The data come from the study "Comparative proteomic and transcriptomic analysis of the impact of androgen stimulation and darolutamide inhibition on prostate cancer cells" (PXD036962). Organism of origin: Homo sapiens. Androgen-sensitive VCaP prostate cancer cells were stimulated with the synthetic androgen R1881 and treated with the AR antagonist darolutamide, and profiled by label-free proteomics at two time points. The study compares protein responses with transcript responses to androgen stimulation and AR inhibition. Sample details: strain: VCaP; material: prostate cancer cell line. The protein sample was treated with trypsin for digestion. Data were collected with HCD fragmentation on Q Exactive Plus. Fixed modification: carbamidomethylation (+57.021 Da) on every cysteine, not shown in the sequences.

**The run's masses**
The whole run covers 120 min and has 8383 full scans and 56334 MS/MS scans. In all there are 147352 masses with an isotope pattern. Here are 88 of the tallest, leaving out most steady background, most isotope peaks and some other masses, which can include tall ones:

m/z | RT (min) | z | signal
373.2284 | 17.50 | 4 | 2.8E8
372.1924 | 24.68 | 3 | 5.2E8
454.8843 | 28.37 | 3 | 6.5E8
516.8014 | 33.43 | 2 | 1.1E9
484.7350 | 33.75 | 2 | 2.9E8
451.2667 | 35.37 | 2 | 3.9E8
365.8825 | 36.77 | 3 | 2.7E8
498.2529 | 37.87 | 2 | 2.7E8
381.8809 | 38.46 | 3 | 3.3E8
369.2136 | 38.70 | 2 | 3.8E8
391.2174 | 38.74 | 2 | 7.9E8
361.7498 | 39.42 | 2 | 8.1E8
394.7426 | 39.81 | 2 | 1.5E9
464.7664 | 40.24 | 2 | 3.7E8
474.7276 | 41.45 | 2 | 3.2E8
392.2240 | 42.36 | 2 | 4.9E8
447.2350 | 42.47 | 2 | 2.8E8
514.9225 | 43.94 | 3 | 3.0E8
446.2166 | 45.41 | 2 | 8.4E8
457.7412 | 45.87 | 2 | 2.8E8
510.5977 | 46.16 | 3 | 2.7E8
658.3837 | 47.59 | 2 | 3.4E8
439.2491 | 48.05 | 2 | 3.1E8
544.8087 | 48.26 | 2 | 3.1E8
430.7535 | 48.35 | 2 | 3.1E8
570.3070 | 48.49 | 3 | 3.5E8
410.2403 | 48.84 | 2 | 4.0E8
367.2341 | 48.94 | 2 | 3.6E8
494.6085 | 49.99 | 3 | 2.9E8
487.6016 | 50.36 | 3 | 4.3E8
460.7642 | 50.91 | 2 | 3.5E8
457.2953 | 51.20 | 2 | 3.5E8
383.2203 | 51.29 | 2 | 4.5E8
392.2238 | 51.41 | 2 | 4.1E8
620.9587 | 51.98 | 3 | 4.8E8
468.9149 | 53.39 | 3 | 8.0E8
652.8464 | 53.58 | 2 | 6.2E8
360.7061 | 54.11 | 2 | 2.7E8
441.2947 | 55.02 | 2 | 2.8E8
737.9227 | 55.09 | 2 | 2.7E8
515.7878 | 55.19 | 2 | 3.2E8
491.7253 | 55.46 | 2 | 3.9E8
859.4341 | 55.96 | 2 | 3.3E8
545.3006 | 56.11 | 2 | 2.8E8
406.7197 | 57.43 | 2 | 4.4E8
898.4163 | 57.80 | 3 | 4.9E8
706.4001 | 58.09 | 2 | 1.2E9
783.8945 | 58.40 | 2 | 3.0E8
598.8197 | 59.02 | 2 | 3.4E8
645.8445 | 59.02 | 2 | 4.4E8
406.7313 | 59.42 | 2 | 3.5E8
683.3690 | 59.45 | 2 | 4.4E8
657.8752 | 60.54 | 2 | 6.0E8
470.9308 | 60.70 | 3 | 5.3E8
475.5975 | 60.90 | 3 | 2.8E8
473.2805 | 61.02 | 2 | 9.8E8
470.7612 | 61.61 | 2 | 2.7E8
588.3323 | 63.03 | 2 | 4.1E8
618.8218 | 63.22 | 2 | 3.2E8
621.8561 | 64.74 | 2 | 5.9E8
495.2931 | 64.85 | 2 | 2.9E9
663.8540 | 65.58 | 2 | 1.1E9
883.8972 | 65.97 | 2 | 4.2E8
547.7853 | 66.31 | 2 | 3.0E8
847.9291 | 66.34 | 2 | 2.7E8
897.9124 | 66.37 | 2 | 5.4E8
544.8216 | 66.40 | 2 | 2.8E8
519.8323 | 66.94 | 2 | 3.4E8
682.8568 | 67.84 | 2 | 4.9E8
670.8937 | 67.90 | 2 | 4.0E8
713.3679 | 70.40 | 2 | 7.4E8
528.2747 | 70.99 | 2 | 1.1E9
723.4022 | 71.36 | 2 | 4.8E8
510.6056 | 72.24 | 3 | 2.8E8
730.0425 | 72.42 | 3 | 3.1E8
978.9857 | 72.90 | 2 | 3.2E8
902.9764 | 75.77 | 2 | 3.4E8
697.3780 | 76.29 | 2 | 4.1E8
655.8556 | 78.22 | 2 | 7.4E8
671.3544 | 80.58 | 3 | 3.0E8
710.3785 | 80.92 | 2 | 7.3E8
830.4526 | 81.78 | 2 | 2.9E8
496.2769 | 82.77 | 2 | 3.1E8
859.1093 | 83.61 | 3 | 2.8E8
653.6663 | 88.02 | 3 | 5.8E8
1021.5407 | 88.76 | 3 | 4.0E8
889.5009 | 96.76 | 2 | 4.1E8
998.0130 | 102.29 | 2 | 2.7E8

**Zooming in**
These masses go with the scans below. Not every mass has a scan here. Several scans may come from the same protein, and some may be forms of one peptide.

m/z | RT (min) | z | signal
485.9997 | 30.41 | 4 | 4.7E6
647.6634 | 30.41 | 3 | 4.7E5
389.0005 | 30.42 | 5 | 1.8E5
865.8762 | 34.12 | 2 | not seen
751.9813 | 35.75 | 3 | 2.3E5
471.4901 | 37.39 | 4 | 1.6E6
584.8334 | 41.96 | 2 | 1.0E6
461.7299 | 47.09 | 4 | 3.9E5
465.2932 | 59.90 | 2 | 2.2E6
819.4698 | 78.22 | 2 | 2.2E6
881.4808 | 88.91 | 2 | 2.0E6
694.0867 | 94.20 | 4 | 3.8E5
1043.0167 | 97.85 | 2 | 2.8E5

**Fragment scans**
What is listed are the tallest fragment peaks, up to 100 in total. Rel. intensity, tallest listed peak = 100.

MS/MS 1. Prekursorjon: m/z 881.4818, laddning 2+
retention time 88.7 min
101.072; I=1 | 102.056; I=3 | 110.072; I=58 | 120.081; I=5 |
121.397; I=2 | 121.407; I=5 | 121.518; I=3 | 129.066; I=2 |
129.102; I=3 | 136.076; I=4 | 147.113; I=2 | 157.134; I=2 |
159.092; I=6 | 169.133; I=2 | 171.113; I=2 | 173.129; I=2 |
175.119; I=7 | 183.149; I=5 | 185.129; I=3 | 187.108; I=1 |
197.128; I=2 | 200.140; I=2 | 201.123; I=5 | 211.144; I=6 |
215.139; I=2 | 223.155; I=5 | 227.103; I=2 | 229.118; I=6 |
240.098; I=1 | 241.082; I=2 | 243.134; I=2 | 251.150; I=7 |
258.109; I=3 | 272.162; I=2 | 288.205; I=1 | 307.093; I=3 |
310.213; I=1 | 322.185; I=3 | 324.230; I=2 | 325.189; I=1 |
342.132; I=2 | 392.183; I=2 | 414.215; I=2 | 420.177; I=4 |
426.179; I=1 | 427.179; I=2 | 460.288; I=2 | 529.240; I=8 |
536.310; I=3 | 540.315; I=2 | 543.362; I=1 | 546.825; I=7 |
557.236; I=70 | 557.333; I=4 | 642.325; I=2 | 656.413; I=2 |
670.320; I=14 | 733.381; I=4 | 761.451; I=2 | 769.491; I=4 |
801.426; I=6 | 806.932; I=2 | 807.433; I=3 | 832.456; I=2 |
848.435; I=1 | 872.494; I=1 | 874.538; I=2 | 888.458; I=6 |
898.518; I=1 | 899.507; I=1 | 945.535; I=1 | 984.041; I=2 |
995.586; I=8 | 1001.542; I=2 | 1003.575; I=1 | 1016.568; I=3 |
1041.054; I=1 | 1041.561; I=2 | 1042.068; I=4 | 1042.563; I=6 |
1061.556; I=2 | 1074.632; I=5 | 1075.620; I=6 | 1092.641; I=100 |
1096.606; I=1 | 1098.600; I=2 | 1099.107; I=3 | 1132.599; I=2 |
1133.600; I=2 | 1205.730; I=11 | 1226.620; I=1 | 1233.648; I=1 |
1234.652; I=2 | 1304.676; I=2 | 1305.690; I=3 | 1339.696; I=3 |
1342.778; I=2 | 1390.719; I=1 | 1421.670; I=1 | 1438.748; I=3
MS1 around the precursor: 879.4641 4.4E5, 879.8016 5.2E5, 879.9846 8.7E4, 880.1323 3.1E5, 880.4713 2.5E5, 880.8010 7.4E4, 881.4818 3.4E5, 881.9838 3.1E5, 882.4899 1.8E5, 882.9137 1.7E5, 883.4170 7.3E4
Putative peptide: [Formyl]-DYLHLPPEIVPATLR
Probability: 85%
Other candidates: none of these, probability 15%
Marked peaks:
1092.641: y10+
557.236: b4+
110.072: imm(H)
670.320: b5+
1205.730: y11+
995.586: y9+
529.240: a4+
175.119: y1+
251.150: internal LH
546.825: y10++
211.144: internal LP
1075.620: y10-NH3+
183.149: internal LP-CO
223.155: internal LH-CO
1074.632: y10-H2O+
420.177: b3+
136.076: imm(Y)
769.491: y7+
307.093: b2+
102.056: imm(E)
536.310: internal PPEIV
460.288: y4+
169.133: internal VP-CO
414.215: internal YLH
227.103: internal PE
642.325: a5+
215.139: internal TL
243.134: internal EI
540.315: y5-NH3+
1342.778: y12+
656.413: y6+
197.128: internal VP
392.183: a3+
310.213: internal IVP
288.205: y2+

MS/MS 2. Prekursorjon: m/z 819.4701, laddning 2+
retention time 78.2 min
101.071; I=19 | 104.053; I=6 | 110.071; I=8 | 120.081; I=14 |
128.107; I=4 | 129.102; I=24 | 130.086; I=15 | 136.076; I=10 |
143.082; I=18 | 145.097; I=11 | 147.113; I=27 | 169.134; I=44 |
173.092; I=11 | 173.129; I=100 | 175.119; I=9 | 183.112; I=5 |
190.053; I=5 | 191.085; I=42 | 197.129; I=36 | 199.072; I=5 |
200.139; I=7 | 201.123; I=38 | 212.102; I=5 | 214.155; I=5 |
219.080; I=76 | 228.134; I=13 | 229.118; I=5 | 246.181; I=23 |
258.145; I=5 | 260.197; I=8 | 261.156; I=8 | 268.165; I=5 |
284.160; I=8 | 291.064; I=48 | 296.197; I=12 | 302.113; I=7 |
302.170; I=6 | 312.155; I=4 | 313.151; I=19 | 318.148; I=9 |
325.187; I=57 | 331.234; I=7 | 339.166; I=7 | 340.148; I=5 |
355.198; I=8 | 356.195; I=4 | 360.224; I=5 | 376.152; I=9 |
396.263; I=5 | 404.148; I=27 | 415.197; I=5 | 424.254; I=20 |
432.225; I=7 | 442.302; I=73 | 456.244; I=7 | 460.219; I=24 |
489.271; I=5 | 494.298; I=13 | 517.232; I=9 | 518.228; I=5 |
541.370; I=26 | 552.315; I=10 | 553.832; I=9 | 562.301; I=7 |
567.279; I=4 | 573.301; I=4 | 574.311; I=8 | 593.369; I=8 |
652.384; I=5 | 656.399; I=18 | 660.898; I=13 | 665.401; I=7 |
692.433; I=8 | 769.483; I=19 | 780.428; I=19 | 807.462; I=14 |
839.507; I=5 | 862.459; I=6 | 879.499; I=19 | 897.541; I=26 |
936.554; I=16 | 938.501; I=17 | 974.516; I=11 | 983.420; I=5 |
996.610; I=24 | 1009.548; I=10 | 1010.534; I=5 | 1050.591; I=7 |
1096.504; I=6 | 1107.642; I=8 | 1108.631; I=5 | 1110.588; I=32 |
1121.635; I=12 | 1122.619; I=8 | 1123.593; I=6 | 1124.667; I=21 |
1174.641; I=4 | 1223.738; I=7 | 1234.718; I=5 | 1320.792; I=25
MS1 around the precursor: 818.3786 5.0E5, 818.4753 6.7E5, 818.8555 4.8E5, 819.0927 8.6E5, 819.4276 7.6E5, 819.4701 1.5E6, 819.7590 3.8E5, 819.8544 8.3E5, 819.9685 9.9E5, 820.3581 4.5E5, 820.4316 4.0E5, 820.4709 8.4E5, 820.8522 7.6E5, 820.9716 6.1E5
Putative peptide: SMVPVQVQLDVPVVK
Probability: 99%
Other candidates: none close
Marked peaks:
219.080: b2+
442.302: y4+
325.187: internal PVQ
191.085: a2+
147.113: y1+
541.370: y5+
897.541: y8+
1320.792: y12+
996.610: y9+
129.102: y1-H2O+
246.181: y2+
1124.667: y10+
424.254: internal VPVQ
769.483: y7+
101.071: imm(Q)
656.399: y6+
130.086: y1-NH3+
660.898: y12++
296.197: internal VPV
552.315: internal PVQVQ
318.148: b3+
553.832: y10-H2O++
1107.642: y10-NH3+
665.401: internal PVQVQL
456.244: internal VQLD
1223.738: y11+
104.053: imm(M)
652.384: y12-NH3++
415.197: b4+
312.155: internal DVP
356.195: internal QVQ

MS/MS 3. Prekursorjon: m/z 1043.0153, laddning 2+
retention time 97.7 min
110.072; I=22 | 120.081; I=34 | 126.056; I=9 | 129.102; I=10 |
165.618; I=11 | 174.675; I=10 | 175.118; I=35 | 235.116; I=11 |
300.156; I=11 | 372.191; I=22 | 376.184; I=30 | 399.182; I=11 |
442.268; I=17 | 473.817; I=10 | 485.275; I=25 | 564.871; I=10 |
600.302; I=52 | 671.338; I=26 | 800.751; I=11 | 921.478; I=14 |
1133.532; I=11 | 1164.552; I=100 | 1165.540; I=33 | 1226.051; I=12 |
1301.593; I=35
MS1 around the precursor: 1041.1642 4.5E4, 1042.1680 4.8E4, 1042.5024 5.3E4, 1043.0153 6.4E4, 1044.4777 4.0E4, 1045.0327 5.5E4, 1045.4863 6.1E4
Putative peptide: [Gln->pyro-Glu]-QLFLDAIHPTEAIFSEDR
Probability: 90%
Other candidates: none close
Marked peaks:
1164.552: y10+
600.302: b5+
175.118: y1+
120.081: imm(F)
376.184: internal FLD
671.338: b6+
485.275: b4+
110.072: imm(H)
372.191: b3+
921.478: b8+
300.156: internal LDA

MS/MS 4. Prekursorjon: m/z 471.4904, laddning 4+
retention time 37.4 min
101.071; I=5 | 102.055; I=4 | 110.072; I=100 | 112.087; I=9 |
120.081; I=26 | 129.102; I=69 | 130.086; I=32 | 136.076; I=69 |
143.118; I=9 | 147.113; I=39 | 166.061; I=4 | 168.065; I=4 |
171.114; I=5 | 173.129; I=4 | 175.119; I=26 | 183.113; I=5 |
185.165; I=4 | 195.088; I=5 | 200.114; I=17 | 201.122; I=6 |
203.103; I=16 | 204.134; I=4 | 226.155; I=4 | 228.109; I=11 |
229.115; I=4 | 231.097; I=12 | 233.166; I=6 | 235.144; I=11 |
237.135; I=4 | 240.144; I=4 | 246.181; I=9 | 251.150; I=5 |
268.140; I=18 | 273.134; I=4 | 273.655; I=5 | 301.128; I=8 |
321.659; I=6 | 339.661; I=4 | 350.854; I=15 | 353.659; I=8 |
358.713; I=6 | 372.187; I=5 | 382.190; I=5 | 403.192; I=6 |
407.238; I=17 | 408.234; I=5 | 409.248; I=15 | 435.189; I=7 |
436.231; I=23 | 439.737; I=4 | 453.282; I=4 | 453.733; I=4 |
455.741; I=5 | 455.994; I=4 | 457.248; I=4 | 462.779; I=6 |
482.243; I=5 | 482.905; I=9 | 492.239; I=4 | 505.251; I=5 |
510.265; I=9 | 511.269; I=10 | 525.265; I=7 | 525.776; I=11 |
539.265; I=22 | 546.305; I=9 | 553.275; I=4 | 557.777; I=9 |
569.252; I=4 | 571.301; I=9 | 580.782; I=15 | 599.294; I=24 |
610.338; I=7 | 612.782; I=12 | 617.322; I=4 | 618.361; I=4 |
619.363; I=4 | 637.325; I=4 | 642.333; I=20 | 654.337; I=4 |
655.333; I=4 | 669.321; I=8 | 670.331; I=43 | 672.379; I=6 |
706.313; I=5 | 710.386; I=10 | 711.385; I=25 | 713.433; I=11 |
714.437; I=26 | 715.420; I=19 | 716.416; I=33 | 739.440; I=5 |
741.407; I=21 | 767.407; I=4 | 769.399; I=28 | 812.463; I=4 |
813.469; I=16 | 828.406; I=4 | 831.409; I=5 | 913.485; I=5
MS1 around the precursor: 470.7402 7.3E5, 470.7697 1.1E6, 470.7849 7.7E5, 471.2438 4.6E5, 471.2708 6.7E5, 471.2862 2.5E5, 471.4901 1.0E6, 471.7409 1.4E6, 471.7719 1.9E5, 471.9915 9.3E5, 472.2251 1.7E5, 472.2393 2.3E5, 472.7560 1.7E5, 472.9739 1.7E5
Putative peptide: unassigned

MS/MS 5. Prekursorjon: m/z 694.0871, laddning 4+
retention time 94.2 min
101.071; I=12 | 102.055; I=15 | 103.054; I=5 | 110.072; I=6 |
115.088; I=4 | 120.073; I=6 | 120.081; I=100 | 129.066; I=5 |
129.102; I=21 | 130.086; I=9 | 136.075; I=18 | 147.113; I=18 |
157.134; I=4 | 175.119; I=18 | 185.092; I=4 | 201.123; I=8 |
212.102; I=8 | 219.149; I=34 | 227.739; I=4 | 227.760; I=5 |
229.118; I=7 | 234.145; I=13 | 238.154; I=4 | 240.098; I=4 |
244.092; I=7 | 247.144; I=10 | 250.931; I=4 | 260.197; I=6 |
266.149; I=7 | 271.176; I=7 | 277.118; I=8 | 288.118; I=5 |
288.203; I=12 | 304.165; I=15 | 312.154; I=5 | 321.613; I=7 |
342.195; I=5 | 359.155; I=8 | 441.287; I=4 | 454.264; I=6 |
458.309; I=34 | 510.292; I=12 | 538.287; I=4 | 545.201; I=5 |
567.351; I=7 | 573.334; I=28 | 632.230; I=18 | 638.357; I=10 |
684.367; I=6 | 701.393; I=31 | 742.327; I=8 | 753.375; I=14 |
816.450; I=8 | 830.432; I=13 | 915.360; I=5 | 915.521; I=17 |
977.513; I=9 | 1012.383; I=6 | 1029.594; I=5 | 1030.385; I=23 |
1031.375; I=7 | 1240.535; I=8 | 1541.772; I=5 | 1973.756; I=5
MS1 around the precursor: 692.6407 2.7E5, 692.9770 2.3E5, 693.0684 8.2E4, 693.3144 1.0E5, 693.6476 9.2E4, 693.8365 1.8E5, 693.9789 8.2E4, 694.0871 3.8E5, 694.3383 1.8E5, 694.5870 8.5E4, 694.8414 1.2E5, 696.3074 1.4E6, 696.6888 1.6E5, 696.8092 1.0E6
Putative peptide: YEDHSPWDPLKDIAQFEQDGILR isolated at M+1
Probability: 98%
Other candidates: none close
Marked peaks:
120.081: imm(F)
458.309: y4+
701.393: y6+
573.334: y5+
1030.385: b8+
136.075: imm(Y)
632.230: b5+
175.119: y1+
102.055: imm(E)
830.432: y7+
101.071: imm(Q)
288.203: y2+
977.513: y8+
201.123: internal DI-CO
742.327: b12++
1240.535: b10+
277.118: internal FE
244.092: internal QD
271.176: y2-NH3+
567.351: internal PLKDI
229.118: internal DI
1012.383: b8-H2O+
684.367: y6-NH3+
454.264: internal DPLK
110.072: imm(H)
915.360: b7+
342.195: y6-H2O++
545.201: b4+
441.287: y4-NH3+
185.092: internal SP

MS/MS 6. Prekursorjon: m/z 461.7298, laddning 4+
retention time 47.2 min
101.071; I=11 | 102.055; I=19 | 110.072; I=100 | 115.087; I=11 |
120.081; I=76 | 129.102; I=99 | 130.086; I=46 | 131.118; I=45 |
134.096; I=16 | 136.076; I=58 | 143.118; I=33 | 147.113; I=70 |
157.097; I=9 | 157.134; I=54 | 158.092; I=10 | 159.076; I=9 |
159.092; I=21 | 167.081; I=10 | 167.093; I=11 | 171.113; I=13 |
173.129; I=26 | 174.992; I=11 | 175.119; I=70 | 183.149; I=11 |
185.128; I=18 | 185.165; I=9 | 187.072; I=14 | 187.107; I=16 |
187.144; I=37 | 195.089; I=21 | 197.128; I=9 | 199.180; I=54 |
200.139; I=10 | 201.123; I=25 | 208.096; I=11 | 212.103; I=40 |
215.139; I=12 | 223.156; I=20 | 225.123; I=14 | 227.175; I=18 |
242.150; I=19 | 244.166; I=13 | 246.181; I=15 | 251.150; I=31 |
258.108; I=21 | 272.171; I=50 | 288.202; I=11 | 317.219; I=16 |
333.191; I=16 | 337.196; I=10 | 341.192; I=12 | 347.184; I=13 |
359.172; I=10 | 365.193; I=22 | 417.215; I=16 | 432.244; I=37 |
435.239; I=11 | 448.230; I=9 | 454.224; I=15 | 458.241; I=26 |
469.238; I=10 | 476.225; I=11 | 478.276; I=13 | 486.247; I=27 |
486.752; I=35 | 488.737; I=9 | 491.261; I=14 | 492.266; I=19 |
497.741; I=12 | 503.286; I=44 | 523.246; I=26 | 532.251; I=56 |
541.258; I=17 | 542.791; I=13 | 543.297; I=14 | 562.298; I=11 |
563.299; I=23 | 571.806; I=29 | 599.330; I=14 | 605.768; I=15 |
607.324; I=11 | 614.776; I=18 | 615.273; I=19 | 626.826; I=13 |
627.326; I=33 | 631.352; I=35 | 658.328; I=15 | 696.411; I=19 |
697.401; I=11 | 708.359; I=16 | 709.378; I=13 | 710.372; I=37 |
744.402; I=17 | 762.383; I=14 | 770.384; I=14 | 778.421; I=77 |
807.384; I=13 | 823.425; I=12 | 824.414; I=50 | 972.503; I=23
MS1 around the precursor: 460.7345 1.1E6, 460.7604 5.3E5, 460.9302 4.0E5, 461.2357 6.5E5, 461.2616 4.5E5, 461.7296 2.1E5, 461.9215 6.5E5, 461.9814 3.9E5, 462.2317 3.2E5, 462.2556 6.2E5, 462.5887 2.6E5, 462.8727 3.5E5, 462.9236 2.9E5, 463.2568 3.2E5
Putative peptide: HLNLEYHSSM[Oxidation]IADAVK
Probability: 99%
Other candidates: none close
Marked peaks:
110.072: imm(H)
129.102: y1-H2O+
147.113: y1+
136.076: imm(Y)
532.251: b9-H2O++
130.086: y1-NH3+
503.286: y5+
432.244: y4+
251.150: b2+
365.193: b3+
258.108: internal ADA
223.156: a2+
615.273: b10++ isotope
102.055: imm(E)
614.776: b10++
541.258: b9++
317.219: y3+
454.224: b7++
605.768: b10-H2O++
246.181: y2+
770.384: b6+
347.184: b3-H2O+
478.276: b4+
497.741: b8++
607.324: b5+
337.196: a3+
469.238: y9++
488.737: b8-H2O++

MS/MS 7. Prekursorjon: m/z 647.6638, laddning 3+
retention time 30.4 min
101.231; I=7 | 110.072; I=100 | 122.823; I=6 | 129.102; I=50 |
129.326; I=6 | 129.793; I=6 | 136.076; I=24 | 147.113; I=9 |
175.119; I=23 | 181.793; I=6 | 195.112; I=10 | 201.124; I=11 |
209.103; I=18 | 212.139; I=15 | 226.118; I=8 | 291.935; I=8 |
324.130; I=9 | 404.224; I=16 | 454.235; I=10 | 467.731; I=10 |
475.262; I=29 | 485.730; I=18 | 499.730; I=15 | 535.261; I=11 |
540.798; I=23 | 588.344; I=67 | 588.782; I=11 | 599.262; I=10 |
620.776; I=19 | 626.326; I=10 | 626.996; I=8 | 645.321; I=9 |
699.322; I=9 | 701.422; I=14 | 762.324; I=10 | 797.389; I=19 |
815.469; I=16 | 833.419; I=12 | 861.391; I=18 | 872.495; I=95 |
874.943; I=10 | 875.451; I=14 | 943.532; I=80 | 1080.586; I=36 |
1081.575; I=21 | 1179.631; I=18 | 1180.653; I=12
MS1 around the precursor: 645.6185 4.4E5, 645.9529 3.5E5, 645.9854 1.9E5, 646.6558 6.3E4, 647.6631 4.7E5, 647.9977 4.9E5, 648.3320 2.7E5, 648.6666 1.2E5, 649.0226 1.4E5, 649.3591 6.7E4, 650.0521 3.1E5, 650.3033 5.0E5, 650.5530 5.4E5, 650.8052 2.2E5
Putative peptide: KM[Oxidation]EGHYVHAGNIIATQR
Probability: 99%
Other candidates: none close
Marked peaks:
110.072: imm(H)
872.495: y8+
943.532: y9+
588.344: y5+
1080.586: y10+
475.262: y4+
136.076: imm(Y)
175.119: y1+
540.798: y10++
620.776: b11++
797.389: b7-CH4SO+
861.391: b7+
209.103: internal HA
815.469: y7+
404.224: y3+
212.139: b2-CH4SO+
499.730: b8++
701.422: y6+
833.419: y15++
535.261: b5-CH4SO+
762.324: b6+
626.326: precursor-CH4SO+++
599.262: b5+
324.130: internal EGH

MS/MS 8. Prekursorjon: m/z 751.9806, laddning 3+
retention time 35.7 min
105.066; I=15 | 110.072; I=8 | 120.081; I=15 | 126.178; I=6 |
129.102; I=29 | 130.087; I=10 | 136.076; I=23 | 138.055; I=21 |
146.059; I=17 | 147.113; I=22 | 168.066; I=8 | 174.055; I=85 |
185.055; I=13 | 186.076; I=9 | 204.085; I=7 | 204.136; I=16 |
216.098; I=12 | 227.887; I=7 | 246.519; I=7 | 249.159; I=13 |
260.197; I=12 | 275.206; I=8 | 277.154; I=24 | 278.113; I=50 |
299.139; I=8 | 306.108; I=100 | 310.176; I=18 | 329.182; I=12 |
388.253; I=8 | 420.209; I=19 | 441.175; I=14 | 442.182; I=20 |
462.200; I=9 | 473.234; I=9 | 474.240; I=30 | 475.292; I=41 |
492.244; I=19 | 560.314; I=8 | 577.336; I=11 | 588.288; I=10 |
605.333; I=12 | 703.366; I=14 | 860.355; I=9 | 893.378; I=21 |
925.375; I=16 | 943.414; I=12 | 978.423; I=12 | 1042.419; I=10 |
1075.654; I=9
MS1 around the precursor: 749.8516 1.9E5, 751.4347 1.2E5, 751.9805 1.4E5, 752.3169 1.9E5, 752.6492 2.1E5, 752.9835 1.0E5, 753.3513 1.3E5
Putative peptide: SW[Dioxidation]VGFSGGQHHTVCM[Oxidation]DSEGK
Probability: 40%
Other candidates: none of these, probability 60%
Marked peaks:
306.108: b2+
278.113: a2+
129.102: y1-H2O+
147.113: y1+
420.209: y4+
925.375: y17++
204.136: y2+
120.081: imm(F)
978.423: y9-CH4SO+
130.087: y1-NH3+
1042.419: y9+
860.355: b15++
462.200: b4+
110.072: imm(H)

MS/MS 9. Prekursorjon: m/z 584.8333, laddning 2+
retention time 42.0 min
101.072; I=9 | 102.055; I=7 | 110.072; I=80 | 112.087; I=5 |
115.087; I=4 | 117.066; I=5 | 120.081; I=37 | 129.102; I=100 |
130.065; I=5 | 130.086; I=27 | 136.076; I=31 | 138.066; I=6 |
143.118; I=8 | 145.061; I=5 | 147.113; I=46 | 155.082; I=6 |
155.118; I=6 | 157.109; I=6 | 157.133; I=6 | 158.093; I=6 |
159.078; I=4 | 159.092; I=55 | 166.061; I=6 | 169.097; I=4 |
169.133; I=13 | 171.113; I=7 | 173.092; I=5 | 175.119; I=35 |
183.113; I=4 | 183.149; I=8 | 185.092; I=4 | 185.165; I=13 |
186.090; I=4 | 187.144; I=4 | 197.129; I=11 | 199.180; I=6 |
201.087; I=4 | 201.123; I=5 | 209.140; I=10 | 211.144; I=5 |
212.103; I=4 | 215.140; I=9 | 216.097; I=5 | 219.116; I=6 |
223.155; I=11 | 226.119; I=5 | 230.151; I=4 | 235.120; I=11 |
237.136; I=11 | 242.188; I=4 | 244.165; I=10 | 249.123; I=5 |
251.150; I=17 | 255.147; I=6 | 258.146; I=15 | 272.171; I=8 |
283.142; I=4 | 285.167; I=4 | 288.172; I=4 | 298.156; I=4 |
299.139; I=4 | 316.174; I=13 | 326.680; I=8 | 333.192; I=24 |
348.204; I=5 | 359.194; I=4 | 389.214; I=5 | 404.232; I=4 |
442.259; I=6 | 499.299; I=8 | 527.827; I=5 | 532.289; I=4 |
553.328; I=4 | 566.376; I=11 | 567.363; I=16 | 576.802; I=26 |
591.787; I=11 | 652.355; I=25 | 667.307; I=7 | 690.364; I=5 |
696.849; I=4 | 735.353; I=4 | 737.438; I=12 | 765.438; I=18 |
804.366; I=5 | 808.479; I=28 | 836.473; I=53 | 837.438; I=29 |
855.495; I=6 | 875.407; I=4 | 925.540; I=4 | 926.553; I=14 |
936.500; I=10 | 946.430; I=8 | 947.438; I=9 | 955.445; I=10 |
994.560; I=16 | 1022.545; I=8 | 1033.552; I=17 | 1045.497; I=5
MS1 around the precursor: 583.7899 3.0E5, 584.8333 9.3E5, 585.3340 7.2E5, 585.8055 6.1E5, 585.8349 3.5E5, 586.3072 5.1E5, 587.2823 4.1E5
Putative peptide: RQPGAAALAWK
Probability: 99%
Other candidates: none close
Marked peaks:
129.102: y1-H2O+
159.092: imm(W)
836.473: b9+
147.113: y1+
808.479: a9+
130.086: y1-NH3+
652.355: b7+
333.192: y2+
765.438: b8+
994.560: a10+
737.438: a8+
101.072: imm(Q)
1022.545: b10+
326.680: b7++
499.299: y4-H2O+
112.087: imm(R-NH3)
226.119: internal PGA
404.232: y3+
283.142: internal QPG
285.167: b2+
Apparently also in the isolation window: SGLTPLHVAAHYDNQK/3 at m/z 584.30, with b2+ 145.061, b3+ 258.146, b4+ 359.194, y3+ 389.214, y5+ 667.307, y6+ 804.366

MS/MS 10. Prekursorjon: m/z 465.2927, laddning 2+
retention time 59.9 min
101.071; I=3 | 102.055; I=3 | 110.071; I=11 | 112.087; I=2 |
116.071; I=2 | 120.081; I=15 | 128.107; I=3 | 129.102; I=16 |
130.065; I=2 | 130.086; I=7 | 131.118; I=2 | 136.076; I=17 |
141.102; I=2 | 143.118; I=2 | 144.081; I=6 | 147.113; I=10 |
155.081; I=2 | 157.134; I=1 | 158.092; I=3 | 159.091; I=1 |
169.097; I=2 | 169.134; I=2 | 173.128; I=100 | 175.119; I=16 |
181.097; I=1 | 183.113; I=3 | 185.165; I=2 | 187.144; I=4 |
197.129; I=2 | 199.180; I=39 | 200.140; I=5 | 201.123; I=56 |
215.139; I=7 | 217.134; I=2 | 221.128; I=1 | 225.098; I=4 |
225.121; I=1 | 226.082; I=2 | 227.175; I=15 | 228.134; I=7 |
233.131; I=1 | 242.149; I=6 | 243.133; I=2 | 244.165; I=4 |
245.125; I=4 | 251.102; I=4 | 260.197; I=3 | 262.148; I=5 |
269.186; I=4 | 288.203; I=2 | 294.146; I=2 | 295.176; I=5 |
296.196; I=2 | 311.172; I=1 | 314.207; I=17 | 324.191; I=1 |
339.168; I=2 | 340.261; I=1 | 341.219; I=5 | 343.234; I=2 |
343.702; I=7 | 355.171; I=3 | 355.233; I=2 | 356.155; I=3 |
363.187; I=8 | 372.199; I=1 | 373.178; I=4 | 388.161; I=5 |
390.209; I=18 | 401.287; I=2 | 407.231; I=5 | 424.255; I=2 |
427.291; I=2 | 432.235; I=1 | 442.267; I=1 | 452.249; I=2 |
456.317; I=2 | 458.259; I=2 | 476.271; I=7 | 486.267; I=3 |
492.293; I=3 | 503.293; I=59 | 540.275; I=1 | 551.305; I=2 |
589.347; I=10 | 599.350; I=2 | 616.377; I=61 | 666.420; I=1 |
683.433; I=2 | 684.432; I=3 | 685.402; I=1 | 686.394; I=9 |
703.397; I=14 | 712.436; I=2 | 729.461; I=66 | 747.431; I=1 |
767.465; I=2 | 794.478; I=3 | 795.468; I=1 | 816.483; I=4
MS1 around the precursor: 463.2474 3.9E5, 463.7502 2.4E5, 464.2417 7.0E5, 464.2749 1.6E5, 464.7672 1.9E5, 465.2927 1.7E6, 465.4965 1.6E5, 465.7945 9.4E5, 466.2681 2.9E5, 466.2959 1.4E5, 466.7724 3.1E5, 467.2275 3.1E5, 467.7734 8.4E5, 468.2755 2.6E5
Putative peptide: SLLLIQSR
Probability: 99%
Other candidates: none close
Marked peaks:
173.128: a2+
729.461: y6+
616.377: y5+
503.293: y4+
201.123: b2+
390.209: y3+
314.207: b3+
175.119: y1+
242.149: internal IQ
262.148: y2+
245.125: y2-NH3+
101.071: imm(Q)
486.267: y4-NH3+
183.113: b2-H2O+
158.092: y1-NH3+
296.196: b3-H2O+
599.350: y5-NH3+
355.233: internal LIQ
112.087: imm(R-NH3)
712.436: y6-NH3+
427.291: b4+
442.267: internal LIQS
372.199: y3-H2O+
340.261: internal LLL
Apparently also in the isolation window: IINILTDK/2 at m/z 465.29, with y1+ 147.113, b2+ 227.175, b3+ 341.219, y3+ 363.187, y4+ 476.271, y6+ 703.397, y7+ 816.483

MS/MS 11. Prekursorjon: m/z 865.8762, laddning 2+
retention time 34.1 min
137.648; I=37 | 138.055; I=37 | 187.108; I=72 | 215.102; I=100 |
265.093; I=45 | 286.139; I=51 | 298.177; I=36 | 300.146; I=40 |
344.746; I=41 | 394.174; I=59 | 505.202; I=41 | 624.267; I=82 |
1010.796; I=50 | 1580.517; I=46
Putative peptide: DVASAM[Oxidation]QQM[Oxidation]LTESCK
Probability: 90%
Other candidates: none close
Marked peaks:
215.102: b2+
624.267: y5+
187.108: a2+
394.174: y3+
286.139: b3+
505.202: y4-H2O+

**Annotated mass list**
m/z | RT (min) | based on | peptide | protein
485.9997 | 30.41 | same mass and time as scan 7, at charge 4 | KM[Oxidation]EGHYVHAGNIIATQR | MRPL27
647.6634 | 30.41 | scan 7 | KM[Oxidation]EGHYVHAGNIIATQR | MRPL27
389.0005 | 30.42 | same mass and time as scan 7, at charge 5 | KM[Oxidation]EGHYVHAGNIIATQR | MRPL27
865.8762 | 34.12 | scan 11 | DVASAM[Oxidation]QQM[Oxidation]LTESCK | LRSAM1
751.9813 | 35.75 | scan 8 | SW[Dioxidation]VGFSGGQHHTVCM[Oxidation]DSEGK (only a guess) | RCC1, if the peptide is right
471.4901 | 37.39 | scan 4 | unlabelled | -
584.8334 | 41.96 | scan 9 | RQPGAAALAWK | TMEM38B
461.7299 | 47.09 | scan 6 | HLNLEYHSSM[Oxidation]IADAVK | IDH3B
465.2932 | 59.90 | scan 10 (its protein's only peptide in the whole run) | SLLLIQSR | EYA3 (rests on one peptide)
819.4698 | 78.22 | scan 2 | SMVPVQVQLDVPVVK | RCC1
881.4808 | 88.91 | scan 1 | [Formyl]-DYLHLPPEIVPATLR | RPS10
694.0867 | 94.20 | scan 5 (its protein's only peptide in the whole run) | YEDHSPWDPLKDIAQFEQDGILR isolated at M+1 | OSBPL5 (rests on one peptide)
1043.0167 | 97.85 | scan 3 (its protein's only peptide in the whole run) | [Gln->pyro-Glu]-QLFLDAIHPTEAIFSEDR | BBX (rests on one peptide)